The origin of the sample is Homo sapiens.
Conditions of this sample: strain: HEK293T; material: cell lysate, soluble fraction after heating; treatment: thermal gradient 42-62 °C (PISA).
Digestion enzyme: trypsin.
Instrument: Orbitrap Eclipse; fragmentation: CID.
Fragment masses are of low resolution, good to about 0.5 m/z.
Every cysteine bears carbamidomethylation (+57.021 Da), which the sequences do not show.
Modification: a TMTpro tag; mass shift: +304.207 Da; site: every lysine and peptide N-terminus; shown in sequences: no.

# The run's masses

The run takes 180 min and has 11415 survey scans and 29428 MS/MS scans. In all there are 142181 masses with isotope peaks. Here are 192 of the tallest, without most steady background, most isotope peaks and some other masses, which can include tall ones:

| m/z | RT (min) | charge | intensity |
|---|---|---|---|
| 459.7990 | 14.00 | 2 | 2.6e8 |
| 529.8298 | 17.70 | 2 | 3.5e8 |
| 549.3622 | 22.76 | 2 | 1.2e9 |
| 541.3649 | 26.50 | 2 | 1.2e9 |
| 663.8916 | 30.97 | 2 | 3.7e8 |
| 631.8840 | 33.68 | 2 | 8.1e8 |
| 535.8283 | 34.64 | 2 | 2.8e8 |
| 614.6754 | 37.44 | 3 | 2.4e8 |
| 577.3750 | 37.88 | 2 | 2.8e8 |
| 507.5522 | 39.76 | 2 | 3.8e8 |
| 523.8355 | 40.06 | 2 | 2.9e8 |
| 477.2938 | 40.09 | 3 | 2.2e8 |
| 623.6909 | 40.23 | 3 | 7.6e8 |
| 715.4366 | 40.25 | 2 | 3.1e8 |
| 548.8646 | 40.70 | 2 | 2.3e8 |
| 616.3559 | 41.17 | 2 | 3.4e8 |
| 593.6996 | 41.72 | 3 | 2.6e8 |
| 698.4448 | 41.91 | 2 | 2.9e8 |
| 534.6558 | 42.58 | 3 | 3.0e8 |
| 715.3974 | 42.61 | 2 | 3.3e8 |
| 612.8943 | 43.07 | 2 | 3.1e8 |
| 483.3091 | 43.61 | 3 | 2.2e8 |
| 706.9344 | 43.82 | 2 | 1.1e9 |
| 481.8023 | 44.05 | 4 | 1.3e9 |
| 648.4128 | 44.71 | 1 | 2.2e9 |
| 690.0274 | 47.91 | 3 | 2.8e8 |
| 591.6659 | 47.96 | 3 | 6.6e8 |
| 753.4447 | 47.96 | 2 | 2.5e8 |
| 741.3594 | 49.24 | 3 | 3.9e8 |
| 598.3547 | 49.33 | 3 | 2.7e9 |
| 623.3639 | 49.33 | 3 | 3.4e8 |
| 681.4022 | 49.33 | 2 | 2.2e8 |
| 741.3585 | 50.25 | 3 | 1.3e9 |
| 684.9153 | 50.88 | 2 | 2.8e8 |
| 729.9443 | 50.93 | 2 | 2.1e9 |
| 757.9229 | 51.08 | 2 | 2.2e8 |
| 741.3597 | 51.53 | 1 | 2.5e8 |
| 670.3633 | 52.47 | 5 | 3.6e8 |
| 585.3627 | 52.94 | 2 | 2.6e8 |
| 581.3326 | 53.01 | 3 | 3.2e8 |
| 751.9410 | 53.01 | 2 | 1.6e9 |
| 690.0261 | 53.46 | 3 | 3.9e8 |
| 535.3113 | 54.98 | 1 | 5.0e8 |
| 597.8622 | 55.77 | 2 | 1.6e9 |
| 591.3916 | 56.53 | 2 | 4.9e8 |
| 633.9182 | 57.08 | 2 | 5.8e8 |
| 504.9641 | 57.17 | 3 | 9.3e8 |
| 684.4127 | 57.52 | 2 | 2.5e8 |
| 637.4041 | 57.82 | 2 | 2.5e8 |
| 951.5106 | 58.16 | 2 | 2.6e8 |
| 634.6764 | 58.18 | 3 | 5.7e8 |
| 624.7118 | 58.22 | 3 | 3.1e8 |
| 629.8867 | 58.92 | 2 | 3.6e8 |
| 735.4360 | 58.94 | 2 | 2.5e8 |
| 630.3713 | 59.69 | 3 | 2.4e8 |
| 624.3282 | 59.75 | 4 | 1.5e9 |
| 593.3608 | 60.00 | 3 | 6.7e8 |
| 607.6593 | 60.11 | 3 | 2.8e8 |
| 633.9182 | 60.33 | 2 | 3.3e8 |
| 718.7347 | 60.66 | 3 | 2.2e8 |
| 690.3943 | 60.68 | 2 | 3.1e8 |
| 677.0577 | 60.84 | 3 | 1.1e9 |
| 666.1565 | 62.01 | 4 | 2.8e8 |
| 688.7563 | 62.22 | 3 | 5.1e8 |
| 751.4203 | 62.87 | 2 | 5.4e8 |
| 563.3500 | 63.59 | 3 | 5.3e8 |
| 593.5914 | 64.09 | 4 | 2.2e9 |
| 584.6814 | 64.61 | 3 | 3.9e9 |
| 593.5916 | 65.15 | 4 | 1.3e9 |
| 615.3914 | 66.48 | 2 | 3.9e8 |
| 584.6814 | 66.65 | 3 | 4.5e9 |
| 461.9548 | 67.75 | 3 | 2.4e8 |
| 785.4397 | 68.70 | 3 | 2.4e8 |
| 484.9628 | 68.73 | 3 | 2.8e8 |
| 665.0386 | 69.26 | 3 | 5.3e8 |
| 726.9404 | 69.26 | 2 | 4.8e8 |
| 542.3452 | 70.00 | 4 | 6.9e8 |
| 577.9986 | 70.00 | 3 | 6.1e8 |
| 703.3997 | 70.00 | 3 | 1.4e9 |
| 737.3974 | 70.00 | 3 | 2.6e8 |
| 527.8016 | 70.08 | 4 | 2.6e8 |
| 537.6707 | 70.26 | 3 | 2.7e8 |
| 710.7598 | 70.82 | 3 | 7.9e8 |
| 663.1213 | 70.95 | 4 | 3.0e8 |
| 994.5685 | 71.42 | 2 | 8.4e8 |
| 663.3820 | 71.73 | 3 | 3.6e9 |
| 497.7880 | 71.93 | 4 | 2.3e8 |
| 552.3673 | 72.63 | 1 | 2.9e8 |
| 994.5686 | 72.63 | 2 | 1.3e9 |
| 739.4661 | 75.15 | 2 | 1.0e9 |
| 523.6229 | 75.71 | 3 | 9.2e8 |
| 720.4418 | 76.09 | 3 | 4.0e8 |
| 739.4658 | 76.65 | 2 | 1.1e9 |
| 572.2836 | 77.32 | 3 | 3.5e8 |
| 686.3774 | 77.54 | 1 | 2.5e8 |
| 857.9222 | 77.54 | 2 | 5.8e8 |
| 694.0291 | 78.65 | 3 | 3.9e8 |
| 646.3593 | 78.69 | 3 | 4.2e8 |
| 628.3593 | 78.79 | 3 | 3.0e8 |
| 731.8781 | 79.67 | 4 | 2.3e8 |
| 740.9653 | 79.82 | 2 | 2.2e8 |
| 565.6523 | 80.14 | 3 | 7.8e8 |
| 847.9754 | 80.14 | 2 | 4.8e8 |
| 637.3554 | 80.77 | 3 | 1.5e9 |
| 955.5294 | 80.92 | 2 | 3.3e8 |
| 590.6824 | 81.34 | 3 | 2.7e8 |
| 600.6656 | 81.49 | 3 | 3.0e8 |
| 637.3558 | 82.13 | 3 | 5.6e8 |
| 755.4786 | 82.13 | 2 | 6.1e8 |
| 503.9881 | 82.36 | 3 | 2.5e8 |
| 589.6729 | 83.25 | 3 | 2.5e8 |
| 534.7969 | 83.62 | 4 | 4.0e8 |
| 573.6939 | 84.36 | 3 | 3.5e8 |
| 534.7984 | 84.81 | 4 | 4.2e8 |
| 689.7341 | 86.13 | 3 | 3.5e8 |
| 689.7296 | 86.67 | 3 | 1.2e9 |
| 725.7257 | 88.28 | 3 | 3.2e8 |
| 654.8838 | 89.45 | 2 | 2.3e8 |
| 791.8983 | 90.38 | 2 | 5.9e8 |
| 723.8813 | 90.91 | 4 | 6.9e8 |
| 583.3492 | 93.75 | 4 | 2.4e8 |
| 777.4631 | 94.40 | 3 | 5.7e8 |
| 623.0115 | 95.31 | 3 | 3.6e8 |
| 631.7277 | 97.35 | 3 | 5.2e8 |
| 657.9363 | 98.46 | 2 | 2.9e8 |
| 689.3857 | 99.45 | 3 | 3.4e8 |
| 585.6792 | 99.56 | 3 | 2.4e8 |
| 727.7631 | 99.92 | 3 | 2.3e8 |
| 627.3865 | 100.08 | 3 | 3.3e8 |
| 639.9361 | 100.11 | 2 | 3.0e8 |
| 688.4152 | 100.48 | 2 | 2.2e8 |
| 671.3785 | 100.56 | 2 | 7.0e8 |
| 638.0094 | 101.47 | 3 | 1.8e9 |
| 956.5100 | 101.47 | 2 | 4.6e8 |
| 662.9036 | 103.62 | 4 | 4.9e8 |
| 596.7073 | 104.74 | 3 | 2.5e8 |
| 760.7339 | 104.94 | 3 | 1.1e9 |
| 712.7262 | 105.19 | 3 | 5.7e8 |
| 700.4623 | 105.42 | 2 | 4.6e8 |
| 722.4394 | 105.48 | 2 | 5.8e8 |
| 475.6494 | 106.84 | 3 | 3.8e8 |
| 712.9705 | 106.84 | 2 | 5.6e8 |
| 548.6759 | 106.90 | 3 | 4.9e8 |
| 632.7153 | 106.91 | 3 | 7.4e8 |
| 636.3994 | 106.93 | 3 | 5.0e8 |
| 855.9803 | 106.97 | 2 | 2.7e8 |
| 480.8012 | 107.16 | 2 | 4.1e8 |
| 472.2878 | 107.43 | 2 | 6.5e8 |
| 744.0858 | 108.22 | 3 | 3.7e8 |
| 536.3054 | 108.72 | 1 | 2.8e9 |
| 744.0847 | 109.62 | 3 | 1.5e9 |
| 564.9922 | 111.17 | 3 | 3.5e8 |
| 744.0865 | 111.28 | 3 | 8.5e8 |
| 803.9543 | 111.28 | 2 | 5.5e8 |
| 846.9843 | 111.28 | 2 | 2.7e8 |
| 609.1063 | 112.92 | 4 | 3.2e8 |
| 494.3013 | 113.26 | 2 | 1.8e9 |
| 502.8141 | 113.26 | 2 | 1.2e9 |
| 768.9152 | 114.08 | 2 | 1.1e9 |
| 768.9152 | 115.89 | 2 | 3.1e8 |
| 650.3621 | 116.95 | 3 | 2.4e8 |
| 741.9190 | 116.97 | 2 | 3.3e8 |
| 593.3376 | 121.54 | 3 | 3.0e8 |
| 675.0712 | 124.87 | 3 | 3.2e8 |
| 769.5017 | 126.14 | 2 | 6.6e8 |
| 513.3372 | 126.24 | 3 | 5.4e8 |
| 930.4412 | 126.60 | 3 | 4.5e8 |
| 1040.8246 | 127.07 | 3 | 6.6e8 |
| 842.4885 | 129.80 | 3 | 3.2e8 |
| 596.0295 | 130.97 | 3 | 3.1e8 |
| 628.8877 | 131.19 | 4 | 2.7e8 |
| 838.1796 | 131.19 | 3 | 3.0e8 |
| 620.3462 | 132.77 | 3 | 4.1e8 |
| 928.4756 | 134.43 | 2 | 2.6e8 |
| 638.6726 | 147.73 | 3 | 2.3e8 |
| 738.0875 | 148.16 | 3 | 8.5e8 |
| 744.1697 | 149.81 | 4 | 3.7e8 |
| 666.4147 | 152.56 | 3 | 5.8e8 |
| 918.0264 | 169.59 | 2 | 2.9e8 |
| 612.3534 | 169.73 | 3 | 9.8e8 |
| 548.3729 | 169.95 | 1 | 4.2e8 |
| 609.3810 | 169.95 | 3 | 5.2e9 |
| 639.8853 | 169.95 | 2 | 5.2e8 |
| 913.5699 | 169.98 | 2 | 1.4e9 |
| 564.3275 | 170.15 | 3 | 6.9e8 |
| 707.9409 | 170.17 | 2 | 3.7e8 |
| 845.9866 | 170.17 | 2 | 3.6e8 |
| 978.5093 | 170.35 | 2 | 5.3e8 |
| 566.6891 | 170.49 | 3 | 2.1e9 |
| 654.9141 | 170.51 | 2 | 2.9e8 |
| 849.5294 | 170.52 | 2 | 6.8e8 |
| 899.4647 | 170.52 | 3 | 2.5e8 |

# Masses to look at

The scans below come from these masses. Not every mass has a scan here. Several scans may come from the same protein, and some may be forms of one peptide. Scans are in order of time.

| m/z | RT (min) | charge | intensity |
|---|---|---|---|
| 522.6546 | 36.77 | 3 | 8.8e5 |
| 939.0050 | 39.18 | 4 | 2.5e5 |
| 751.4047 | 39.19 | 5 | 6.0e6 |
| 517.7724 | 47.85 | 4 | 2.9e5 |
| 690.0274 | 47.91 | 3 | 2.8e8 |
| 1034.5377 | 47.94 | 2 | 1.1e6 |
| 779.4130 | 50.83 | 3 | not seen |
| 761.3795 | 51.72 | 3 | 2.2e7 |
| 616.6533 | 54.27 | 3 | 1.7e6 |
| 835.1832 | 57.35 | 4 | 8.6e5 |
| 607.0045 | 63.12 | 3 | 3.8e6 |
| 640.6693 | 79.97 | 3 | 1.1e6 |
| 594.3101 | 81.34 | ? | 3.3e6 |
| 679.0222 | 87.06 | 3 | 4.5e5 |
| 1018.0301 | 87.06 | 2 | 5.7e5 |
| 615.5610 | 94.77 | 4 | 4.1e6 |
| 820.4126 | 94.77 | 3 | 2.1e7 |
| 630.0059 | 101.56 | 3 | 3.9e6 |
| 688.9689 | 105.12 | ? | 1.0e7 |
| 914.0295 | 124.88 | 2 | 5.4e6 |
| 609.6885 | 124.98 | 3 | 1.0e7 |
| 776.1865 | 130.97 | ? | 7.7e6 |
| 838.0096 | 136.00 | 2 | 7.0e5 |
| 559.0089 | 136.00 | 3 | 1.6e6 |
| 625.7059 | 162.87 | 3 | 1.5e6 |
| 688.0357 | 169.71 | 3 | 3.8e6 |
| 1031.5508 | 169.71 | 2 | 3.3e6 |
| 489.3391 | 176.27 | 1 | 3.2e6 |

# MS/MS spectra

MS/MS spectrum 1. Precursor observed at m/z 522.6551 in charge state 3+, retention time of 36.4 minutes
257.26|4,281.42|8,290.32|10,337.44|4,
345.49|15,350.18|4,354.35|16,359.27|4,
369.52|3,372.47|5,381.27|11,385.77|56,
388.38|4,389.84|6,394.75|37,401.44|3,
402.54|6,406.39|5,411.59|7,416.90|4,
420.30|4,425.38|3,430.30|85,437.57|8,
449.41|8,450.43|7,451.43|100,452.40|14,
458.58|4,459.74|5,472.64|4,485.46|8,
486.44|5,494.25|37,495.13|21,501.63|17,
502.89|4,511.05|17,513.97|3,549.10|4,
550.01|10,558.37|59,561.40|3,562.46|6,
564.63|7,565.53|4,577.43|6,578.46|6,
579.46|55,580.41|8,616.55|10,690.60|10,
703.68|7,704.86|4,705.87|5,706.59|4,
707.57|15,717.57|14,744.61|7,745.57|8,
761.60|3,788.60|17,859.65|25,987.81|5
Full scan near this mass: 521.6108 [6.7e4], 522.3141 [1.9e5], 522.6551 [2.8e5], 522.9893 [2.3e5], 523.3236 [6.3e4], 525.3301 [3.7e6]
Rank 1: TPLTAAQQK (0.99)
Matched peaks:
- y2 2+, 290.32
- y3 2+, 354.35
- b5-H2O 2+, 385.77
- y4 2+, 389.84
- b5 2+, 394.75
- b1, 406.39
- y5 2+, 425.38
- b6 2+, 430.30
- y1, 451.43
- y1 iso1, 452.40
- b7 2+, 494.25
- b8 2+, 558.37
- y2-NH3, 562.46
- y2, 579.46
- y2 iso1, 580.41
- b3, 616.55
- y3-NH3, 690.60
- y3, 707.57
- b4, 717.57
- y4-NH3, 761.60
- b5, 788.60
- b6, 859.65
- b7, 987.81

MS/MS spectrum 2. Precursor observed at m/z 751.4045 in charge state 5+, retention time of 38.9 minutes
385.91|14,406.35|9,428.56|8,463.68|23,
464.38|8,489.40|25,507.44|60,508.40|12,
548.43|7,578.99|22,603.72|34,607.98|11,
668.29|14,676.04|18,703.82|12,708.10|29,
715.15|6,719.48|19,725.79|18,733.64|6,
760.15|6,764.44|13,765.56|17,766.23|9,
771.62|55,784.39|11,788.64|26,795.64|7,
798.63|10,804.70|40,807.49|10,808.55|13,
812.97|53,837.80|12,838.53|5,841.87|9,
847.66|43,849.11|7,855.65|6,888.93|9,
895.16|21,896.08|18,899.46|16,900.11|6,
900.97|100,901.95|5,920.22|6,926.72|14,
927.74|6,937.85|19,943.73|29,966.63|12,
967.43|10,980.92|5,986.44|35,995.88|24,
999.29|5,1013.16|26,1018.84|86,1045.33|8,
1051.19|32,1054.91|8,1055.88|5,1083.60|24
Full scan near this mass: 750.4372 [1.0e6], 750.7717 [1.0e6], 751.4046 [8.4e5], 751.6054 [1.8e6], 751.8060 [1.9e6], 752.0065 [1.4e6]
Rank 1: TTPPPGAQCEVPASPQRPSRPGALPEQTRPLR (0.90)
Matched peaks:
- y6 2+, 385.91
- b1, 406.35
- b2, 507.44
- b2 iso1, 508.40
- y19 3+, 715.15
- b6, 855.65
- y7, 899.46
- y24 3+, 900.97
- b7, 926.72
- b7 iso1, 927.74

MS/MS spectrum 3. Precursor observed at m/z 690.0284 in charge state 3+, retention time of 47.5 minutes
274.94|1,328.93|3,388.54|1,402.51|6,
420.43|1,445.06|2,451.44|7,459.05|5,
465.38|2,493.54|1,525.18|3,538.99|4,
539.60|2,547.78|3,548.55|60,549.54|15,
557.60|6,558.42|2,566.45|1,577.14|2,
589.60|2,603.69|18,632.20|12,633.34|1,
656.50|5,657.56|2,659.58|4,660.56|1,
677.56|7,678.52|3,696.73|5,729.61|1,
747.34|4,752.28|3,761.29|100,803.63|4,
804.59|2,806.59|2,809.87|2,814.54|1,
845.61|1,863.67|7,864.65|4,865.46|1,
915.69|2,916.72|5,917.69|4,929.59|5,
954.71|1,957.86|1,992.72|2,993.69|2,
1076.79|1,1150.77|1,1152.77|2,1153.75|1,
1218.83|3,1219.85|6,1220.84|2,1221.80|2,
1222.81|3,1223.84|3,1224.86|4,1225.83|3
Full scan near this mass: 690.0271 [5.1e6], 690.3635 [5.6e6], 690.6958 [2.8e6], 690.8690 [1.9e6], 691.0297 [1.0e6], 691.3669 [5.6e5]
Rank 1: DHVFLCEGEEPK (0.99)
Matched peaks:
- b3 2+, 328.93
- b4 2+, 402.51
- y1, 451.44
- b5 2+, 459.05
- b6 2+, 538.99
- y2, 548.55
- y2 iso1, 549.54
- b2, 557.60
- b2 iso1, 558.42
- y7 2+, 577.14
- b7 2+, 603.69
- b8 2+, 632.20
- b3, 656.50
- b3 iso1, 657.56
- y3-H2O, 659.58
- y3-H2O iso1, 660.56
- y3, 677.56
- y3 iso1, 678.52
- b9 2+, 696.73
- b10 2+, 761.29
- b4, 803.63
- b4 iso1, 804.59
- y4, 806.59
- y5, 863.67
- y5 iso1, 864.65
- b5, 916.72
- b5 iso1, 917.69
- y6, 992.72
- y6 iso1, 993.69

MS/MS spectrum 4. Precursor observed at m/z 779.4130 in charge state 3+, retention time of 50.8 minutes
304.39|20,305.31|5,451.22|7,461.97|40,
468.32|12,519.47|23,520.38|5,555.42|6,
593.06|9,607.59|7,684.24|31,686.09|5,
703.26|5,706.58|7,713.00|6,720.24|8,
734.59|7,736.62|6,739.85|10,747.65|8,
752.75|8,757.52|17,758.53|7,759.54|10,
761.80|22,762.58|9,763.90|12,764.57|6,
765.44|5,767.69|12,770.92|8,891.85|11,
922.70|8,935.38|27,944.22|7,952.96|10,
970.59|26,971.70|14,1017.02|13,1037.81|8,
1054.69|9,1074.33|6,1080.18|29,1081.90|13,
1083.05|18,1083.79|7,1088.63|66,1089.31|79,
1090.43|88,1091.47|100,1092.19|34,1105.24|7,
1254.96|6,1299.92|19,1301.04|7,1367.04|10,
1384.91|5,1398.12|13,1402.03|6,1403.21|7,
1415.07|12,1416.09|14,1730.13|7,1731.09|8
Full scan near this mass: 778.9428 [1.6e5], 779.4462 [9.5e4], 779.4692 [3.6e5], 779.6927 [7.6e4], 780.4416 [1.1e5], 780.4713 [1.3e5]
Rank 1: YSAQTDITDDSLDRK (0.99)
Matched peaks:
- y2 2+, 304.39
- y5 2+, 461.97
- b1, 468.32
- y6 2+, 519.47
- b2, 555.42
- b8 2+, 593.06
- y2, 607.59
- y9 2+, 684.24
- b4-H2O, 736.62
- y13 2+, 891.85
- y5, 922.70
- y14 2+, 935.38
- b6, 970.59
- b6 iso1, 971.70
- y6, 1037.81
- b7, 1083.79
- b9, 1299.92
- b9 iso1, 1301.04
- y9, 1367.04
- b10, 1415.07
- b13, 1730.13
- b13 iso1, 1731.09

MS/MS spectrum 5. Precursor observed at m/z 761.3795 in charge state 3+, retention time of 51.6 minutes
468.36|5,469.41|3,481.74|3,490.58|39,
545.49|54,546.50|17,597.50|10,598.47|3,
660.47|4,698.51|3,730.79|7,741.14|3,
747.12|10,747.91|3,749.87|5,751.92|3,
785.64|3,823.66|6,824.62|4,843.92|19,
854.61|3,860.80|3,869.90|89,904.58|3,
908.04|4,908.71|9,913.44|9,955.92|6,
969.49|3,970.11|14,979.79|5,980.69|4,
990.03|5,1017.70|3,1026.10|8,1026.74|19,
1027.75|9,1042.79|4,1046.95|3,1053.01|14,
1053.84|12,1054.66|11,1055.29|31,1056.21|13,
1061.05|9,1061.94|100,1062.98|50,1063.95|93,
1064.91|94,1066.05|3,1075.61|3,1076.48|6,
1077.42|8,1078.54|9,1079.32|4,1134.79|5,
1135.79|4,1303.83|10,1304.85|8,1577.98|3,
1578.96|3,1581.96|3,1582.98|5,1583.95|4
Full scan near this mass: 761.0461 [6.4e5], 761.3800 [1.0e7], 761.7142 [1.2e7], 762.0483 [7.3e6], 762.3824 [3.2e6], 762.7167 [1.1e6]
Rank 1: YETSSTSAGDRYDSLLGR (0.99)
Matched peaks:
- b1, 468.36
- y8 2+, 490.58
- y5, 545.49
- y5 iso1, 546.50
- b2, 597.50
- b2 iso1, 598.47
- y6, 660.47
- b3, 698.51
- b4, 785.64
- y7, 823.66
- y7 iso1, 824.62
- b5-H2O, 854.61
- y17 2+, 908.04
- y8, 979.79
- b16 2+, 1026.10
- b10, 1303.83
- b10 iso1, 1304.85

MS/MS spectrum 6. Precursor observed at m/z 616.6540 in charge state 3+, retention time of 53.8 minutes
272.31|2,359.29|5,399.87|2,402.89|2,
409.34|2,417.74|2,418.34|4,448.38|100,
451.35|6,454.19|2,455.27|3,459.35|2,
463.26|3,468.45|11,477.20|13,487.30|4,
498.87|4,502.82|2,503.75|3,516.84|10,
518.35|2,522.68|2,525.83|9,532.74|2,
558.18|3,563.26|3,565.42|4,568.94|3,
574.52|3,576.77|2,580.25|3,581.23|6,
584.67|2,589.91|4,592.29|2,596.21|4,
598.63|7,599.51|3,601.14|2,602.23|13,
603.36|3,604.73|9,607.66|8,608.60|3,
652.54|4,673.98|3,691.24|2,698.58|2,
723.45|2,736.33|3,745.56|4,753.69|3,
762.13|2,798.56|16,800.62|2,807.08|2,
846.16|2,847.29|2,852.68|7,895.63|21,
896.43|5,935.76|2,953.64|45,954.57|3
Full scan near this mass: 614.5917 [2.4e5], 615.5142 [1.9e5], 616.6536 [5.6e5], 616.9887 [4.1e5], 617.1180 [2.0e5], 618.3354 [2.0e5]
Rank 1: IMTFRPSMEEFR (0.90)
Matched peaks:
- b1, 418.34
- y7 2+, 448.38
- y3, 451.35
- b5-H2O 2+, 468.45
- b5 2+, 477.20
- b6-H2O 2+, 516.84
- b6 2+, 525.83
- y4, 580.25
- y6, 798.56
- y7, 895.63
- y7 iso1, 896.43
- b5, 953.64
- b5 iso1, 954.57

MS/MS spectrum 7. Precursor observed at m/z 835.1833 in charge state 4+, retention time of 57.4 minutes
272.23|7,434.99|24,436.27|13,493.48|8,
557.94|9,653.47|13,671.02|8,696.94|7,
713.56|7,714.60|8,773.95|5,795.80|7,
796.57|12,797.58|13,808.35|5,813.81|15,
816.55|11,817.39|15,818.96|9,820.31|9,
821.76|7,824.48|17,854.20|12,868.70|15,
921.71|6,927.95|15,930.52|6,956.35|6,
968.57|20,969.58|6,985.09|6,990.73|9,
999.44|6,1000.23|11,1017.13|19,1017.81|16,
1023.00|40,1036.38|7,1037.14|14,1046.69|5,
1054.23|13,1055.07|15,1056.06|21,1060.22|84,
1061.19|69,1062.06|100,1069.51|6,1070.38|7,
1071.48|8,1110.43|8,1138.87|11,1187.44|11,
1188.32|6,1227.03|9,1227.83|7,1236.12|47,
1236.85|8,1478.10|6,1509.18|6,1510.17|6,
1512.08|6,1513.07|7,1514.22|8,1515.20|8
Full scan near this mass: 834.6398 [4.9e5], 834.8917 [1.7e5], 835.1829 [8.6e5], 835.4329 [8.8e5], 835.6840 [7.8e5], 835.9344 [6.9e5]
Rank 1: MKPPGGESSNLFGSPEEATPSSRPNR (0.99)
Matched peaks:
- b2 2+, 434.99
- b1, 436.27
- y9 2+, 493.48
- y10 2+, 557.94
- b7 2+, 653.47
- y12 2+, 671.02
- b8 2+, 696.94
- y13 2+, 714.60
- y7-NH3, 796.57
- b10 2+, 797.58
- y15 2+, 816.55
- y24 3+, 824.48
- b11 2+, 854.20
- b2, 868.70
- b12 2+, 927.95
- b13 2+, 956.35
- y9-NH3 or y25 3+, 968.57
- b14-H2O 2+, 990.73
- y19 2+, 1017.13
- y21 2+, 1110.43
- y22 2+, 1138.87
- y23 2+, 1187.44

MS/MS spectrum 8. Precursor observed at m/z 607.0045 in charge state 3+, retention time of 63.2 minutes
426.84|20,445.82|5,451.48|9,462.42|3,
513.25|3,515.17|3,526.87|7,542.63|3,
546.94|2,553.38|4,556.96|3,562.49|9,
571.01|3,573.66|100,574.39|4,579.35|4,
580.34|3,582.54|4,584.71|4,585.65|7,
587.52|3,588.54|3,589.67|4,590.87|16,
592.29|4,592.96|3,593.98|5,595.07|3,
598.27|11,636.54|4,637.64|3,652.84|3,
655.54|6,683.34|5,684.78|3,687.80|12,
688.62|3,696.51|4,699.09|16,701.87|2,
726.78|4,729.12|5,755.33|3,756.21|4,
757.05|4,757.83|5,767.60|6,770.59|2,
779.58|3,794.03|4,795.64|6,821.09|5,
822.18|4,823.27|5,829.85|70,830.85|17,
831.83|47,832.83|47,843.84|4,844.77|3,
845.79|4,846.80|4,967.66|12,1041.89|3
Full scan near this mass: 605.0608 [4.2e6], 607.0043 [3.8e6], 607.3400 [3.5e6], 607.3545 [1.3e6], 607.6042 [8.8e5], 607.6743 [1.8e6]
Rank 1: KDAEAWFTSR (0.90)
Matched peaks:
- b2 2+, 426.84
- b5 2+, 562.49
- y8, 967.66

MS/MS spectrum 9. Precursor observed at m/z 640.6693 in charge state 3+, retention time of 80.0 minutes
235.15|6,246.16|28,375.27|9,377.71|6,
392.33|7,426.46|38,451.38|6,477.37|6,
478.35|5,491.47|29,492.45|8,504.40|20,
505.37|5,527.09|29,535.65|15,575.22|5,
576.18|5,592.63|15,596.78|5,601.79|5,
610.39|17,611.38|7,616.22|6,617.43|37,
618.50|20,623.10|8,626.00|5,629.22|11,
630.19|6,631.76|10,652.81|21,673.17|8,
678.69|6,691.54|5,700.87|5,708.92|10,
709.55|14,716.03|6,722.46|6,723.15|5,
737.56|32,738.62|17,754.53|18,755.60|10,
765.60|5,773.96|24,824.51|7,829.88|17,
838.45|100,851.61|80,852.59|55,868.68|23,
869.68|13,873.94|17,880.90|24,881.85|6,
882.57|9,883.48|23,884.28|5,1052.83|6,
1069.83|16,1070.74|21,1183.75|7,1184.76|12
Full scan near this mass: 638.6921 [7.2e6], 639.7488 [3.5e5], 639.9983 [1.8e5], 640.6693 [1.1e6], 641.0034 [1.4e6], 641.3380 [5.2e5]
Rank 1: unknown

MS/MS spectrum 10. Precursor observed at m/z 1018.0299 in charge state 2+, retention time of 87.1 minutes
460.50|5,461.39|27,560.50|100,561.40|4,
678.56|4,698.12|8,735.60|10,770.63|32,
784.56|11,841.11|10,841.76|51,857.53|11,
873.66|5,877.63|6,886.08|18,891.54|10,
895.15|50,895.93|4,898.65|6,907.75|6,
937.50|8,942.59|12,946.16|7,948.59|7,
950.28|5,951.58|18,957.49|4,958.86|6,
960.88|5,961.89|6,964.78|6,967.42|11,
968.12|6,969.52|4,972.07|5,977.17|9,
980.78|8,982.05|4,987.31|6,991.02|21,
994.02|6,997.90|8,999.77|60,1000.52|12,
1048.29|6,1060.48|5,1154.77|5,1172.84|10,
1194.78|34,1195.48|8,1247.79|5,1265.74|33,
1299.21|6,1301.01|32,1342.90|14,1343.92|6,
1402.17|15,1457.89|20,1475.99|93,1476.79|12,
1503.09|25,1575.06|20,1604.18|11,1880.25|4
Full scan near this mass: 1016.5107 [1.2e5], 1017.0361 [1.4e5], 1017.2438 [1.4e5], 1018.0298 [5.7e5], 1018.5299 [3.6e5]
Rank 1: GVVPLAGTDGETTTQGLD (0.99)
Matched peaks:
- b2, 461.39
- b3, 560.50
- b3 iso1, 561.40
- y7, 735.60
- b5, 770.63
- b6, 841.76
- b7, 898.65
- a8, 972.07
- b8, 999.77
- y12, 1194.78
- y13-H2O, 1247.79
- y13, 1265.74
- b11, 1301.01
- b12, 1402.17
- y15-H2O, 1457.89
- y15, 1475.99
- y15 iso1, 1476.79
- b13, 1503.09
- y16, 1575.06
- b14, 1604.18

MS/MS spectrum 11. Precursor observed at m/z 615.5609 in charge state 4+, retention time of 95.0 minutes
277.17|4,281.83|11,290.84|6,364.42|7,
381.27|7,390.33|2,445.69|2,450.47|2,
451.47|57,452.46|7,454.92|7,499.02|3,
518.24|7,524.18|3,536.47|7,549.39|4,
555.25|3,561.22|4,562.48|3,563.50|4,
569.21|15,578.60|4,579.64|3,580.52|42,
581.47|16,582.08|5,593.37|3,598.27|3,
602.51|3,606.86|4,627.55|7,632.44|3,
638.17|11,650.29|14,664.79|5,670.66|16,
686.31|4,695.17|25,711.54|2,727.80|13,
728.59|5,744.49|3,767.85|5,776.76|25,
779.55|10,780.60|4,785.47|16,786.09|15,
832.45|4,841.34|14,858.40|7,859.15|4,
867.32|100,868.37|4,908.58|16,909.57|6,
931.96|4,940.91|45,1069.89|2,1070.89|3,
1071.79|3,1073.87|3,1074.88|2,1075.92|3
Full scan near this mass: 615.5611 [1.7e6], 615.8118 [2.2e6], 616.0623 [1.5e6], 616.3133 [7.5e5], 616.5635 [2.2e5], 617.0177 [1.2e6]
Rank 1: EDTEEYNLRDYFEK (0.99)
Matched peaks:
- y2 2+, 290.84
- y1, 451.47
- y1 iso1, 452.46
- b2, 549.39
- y2-H2O, 562.48
- y2-NH3, 563.50
- y2, 580.52
- y2 iso1, 581.47
- b7 2+, 593.37
- b3-H2O, 632.44
- y7 2+, 638.17
- b8 2+ or b3, 650.29
- y8 2+, 695.17
- y9 2+ or b10-H2O 2+, 776.76
- b4, 779.55
- b4 iso1, 780.60
- b10 2+, 785.47
- y10 2+, 841.34
- b11 2+, 867.32
- b5, 908.58
- b5 iso1, 909.57
- b12 2+, 940.91

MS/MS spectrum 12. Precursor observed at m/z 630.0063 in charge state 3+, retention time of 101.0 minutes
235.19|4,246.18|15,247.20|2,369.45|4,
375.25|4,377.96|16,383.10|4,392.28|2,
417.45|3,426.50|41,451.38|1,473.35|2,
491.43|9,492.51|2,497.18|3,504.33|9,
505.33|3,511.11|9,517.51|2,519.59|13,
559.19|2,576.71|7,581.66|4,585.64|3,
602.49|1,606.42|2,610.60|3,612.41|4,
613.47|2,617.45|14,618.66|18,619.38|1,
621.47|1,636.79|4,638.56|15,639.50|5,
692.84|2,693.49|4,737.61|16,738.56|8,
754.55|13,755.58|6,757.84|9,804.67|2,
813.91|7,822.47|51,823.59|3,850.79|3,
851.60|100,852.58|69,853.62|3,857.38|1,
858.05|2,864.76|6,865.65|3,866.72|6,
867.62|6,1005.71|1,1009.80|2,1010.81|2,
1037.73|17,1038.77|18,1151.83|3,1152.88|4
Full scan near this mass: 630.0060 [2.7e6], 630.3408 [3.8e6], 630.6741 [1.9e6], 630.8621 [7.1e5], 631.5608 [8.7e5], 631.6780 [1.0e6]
Rank 1: SVFVNWPHLEEAR (0.99)
Matched peaks:
- y3, 375.25
- y6 2+, 377.96
- b1, 392.28
- y7 2+, 426.50
- b2, 491.43
- b2 iso1, 492.51
- y4, 504.33
- y4 iso1, 505.33
- y8 2+ or b6 2+, 519.59
- a3, 610.60
- y5, 617.45
- b3, 638.56
- b3 iso1, 639.50
- b4, 737.61
- b4 iso1, 738.56
- y6, 754.55
- y6 iso1, 755.58
- b10 2+, 757.84
- y7 or b5, 851.60
- b6 or y8, 1037.73
- y9, 1151.83

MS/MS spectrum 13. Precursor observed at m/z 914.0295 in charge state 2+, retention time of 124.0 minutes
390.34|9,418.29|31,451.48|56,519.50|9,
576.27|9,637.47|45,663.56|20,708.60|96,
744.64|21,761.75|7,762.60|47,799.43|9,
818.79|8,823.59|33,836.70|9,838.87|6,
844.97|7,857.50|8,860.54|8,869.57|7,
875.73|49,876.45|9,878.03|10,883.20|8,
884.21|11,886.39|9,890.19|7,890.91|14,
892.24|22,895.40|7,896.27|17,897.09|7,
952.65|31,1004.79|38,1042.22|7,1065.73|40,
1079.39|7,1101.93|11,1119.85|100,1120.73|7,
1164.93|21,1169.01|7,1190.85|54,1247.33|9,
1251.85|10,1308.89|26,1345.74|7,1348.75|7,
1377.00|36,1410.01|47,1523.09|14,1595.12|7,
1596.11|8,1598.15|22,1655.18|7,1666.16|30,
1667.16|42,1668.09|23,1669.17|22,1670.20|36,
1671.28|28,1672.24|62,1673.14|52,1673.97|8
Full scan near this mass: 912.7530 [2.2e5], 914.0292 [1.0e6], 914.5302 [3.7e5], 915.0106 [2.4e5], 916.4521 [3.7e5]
Rank 1: LTGSVLEDAWK (0.99)
Matched peaks:
- a1, 390.34
- b1, 418.29
- y1, 451.48
- b2, 519.50
- y2, 637.47
- b4, 663.56
- y3, 708.60
- b5-H2O, 744.64
- b5, 762.60
- y4, 823.59
- b6, 875.73
- y5, 952.65
- b7, 1004.79
- y6, 1065.73
- b8, 1119.85
- b8 iso1, 1120.73
- y7, 1164.93
- b9, 1190.85
- y8, 1251.85
- y9, 1308.89
- b10, 1377.00
- y10, 1410.01

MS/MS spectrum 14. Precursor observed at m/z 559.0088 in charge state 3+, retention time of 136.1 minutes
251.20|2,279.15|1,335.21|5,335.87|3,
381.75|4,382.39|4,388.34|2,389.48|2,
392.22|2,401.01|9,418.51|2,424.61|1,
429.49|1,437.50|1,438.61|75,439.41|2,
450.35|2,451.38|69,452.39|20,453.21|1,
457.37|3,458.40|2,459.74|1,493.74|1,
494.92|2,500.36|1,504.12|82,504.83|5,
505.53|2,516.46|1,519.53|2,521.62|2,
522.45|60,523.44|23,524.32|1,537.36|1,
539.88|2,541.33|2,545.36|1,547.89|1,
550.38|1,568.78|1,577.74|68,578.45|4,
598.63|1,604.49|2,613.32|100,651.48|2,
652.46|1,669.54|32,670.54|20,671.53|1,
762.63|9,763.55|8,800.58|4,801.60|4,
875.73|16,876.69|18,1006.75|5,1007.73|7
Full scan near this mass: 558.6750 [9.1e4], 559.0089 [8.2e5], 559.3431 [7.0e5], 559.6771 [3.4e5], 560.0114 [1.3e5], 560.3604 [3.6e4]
Rank 1: LTSGVLMFAK (0.99)
Matched peaks:
- b5 2+, 381.75
- y4 2+, 401.01
- b1, 418.51
- b6 2+, 438.61
- y1, 451.38
- y1 iso1, 452.39
- y5 2+, 457.37
- b7 2+, 504.12
- b2, 519.53
- y2, 522.45
- y2 iso1, 523.44
- b8 2+, 577.74
- a3, 578.45
- b9 2+, 613.32
- y3-H2O, 651.48
- y3-H2O iso1, 652.46
- y3, 669.54
- b5, 762.63
- y4, 800.58
- b6, 875.73
- b7, 1006.75

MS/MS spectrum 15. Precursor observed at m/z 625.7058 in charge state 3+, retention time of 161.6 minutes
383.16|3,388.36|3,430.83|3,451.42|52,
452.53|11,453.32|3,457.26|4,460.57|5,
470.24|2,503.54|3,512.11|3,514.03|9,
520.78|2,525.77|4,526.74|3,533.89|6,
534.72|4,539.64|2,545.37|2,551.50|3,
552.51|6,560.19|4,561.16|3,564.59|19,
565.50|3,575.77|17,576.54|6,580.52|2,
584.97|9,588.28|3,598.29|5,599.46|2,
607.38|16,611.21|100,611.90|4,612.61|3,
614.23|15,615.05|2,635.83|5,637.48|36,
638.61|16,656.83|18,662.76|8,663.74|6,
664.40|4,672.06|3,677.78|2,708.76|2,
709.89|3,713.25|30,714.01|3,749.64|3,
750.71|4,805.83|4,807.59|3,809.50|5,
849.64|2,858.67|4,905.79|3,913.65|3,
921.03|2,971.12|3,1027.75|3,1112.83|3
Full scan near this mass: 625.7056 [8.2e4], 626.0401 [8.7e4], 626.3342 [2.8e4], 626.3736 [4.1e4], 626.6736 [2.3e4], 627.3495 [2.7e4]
Rank 1: FPNSYIWVIK (0.99)
Matched peaks:
- y1, 451.42
- b6 2+, 514.03
- y2, 564.59
- y2 iso1, 565.50
- b8 2+, 656.83
- b4, 750.71
- y4, 849.64
- b5, 913.65

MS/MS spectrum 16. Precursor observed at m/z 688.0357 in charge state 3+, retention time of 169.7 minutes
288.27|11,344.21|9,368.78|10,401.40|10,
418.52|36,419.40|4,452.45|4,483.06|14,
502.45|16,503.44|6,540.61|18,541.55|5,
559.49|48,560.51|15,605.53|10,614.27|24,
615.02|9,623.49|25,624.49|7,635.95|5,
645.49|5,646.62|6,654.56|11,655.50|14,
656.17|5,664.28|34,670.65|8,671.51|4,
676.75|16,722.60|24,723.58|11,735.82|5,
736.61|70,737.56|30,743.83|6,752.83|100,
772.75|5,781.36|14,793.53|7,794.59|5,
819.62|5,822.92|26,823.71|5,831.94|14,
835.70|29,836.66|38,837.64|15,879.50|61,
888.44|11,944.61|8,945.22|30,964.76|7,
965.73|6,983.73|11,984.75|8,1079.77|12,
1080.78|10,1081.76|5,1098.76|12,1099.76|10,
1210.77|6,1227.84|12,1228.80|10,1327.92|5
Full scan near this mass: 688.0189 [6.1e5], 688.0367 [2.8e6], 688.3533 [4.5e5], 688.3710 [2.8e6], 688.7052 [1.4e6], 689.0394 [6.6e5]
Rank 1: FNGIVEDFNYGTLLR (0.99)
Matched peaks:
- y2, 288.27
- y3, 401.40
- b5 2+ or y7 2+, 418.52
- b1, 452.45
- b6 2+, 483.06
- y4, 502.45
- y4 iso1, 503.44
- b7 2+, 540.61
- y5, 559.49
- y5 iso1, 560.51
- b3-H2O or y10-H2O 2+, 605.53
- b8 2+ or y10 2+, 614.27
- b3, 623.49
- b3 iso1, 624.49
- y11 2+, 664.28
- y6, 722.60
- y6 iso1, 723.58
- b4, 736.61
- b4 iso1, 737.56
- b10 2+, 752.83
- b11 2+, 781.36
- y7-NH3, 819.62
- b5, 835.70
- y7, 836.66
- y7 iso1, 837.64
- b13 2+, 888.44
- b14 2+, 944.61
- b6, 964.76
- y8, 983.73
- y8 iso1, 984.75
- b7, 1079.77
- b7 iso1, 1080.78
- y9, 1098.76
- y10-NH3, 1210.77
- y10, 1227.84
- y10 iso1, 1228.80

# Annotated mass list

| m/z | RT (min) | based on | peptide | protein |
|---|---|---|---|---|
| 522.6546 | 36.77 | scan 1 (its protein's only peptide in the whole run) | TPLTAAQQK | CIC (rests on one peptide) |
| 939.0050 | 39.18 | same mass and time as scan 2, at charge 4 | TTPPPGAQCEVPASPQRPSRPGALPEQTRPLR | PAIP1 |
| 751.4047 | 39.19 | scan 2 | TTPPPGAQCEVPASPQRPSRPGALPEQTRPLR | PAIP1 |
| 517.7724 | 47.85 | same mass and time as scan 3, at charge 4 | DHVFLCEGEEPK | JPT2 |
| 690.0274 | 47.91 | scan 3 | DHVFLCEGEEPK | JPT2 |
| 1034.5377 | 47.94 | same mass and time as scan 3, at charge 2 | DHVFLCEGEEPK | JPT2 |
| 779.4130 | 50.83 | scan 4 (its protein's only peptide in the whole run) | YSAQTDITDDSLDRK | MAP1A (rests on one peptide) |
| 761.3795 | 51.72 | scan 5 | YETSSTSAGDRYDSLLGR | PPP1R12A |
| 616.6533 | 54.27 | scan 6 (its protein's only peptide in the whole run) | IMTFRPSMEEFR | KDM4C (rests on one peptide) |
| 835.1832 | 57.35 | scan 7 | MKPPGGESSNLFGSPEEATPSSRPNR | JPT2 |
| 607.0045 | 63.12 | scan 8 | KDAEAWFTSR | KRT19 (or a close relative) |
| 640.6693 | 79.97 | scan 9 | unknown | - |
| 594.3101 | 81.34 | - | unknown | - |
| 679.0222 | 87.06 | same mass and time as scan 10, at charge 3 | GVVPLAGTDGETTTQGLD | ALDOC |
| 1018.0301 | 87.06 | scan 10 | GVVPLAGTDGETTTQGLD | ALDOC |
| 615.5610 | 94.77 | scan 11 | EDTEEYNLRDYFEK | HNRNPA3 |
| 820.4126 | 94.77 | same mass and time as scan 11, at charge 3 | EDTEEYNLRDYFEK | HNRNPA3 |
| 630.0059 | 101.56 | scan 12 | SVFVNWPHLEEAR | XRN1 |
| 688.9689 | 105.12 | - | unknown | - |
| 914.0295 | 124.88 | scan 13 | LTGSVLEDAWK | PAIP1 |
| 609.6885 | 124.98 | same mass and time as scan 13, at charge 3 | LTGSVLEDAWK | PAIP1 |
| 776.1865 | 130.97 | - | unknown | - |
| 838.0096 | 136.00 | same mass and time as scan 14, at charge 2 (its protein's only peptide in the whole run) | LTSGVLMFAK | RPUSD2 (rests on one peptide) |
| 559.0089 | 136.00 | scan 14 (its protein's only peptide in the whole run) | LTSGVLMFAK | RPUSD2 (rests on one peptide) |
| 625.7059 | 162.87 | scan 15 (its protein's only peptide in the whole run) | FPNSYIWVIK | C2orf69 (rests on one peptide) |
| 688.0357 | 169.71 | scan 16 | FNGIVEDFNYGTLLR | PBDC1 |
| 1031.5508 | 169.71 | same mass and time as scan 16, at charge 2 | FNGIVEDFNYGTLLR | PBDC1 |
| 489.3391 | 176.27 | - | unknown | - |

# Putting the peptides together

- Scans 2 and 13: 2 peptides of Polyadenylate-binding protein-interacting protein 1 (PAIP1, Q9H074). These scans cover residues 64-95 and 325-335 of its 479 residues.
- Scans 3 and 7: 2 peptides of Jupiter microtubule associated homolog 2 (JPT2, Q9H910). These scans cover residues 17-42 and 113-124 of its 190 residues.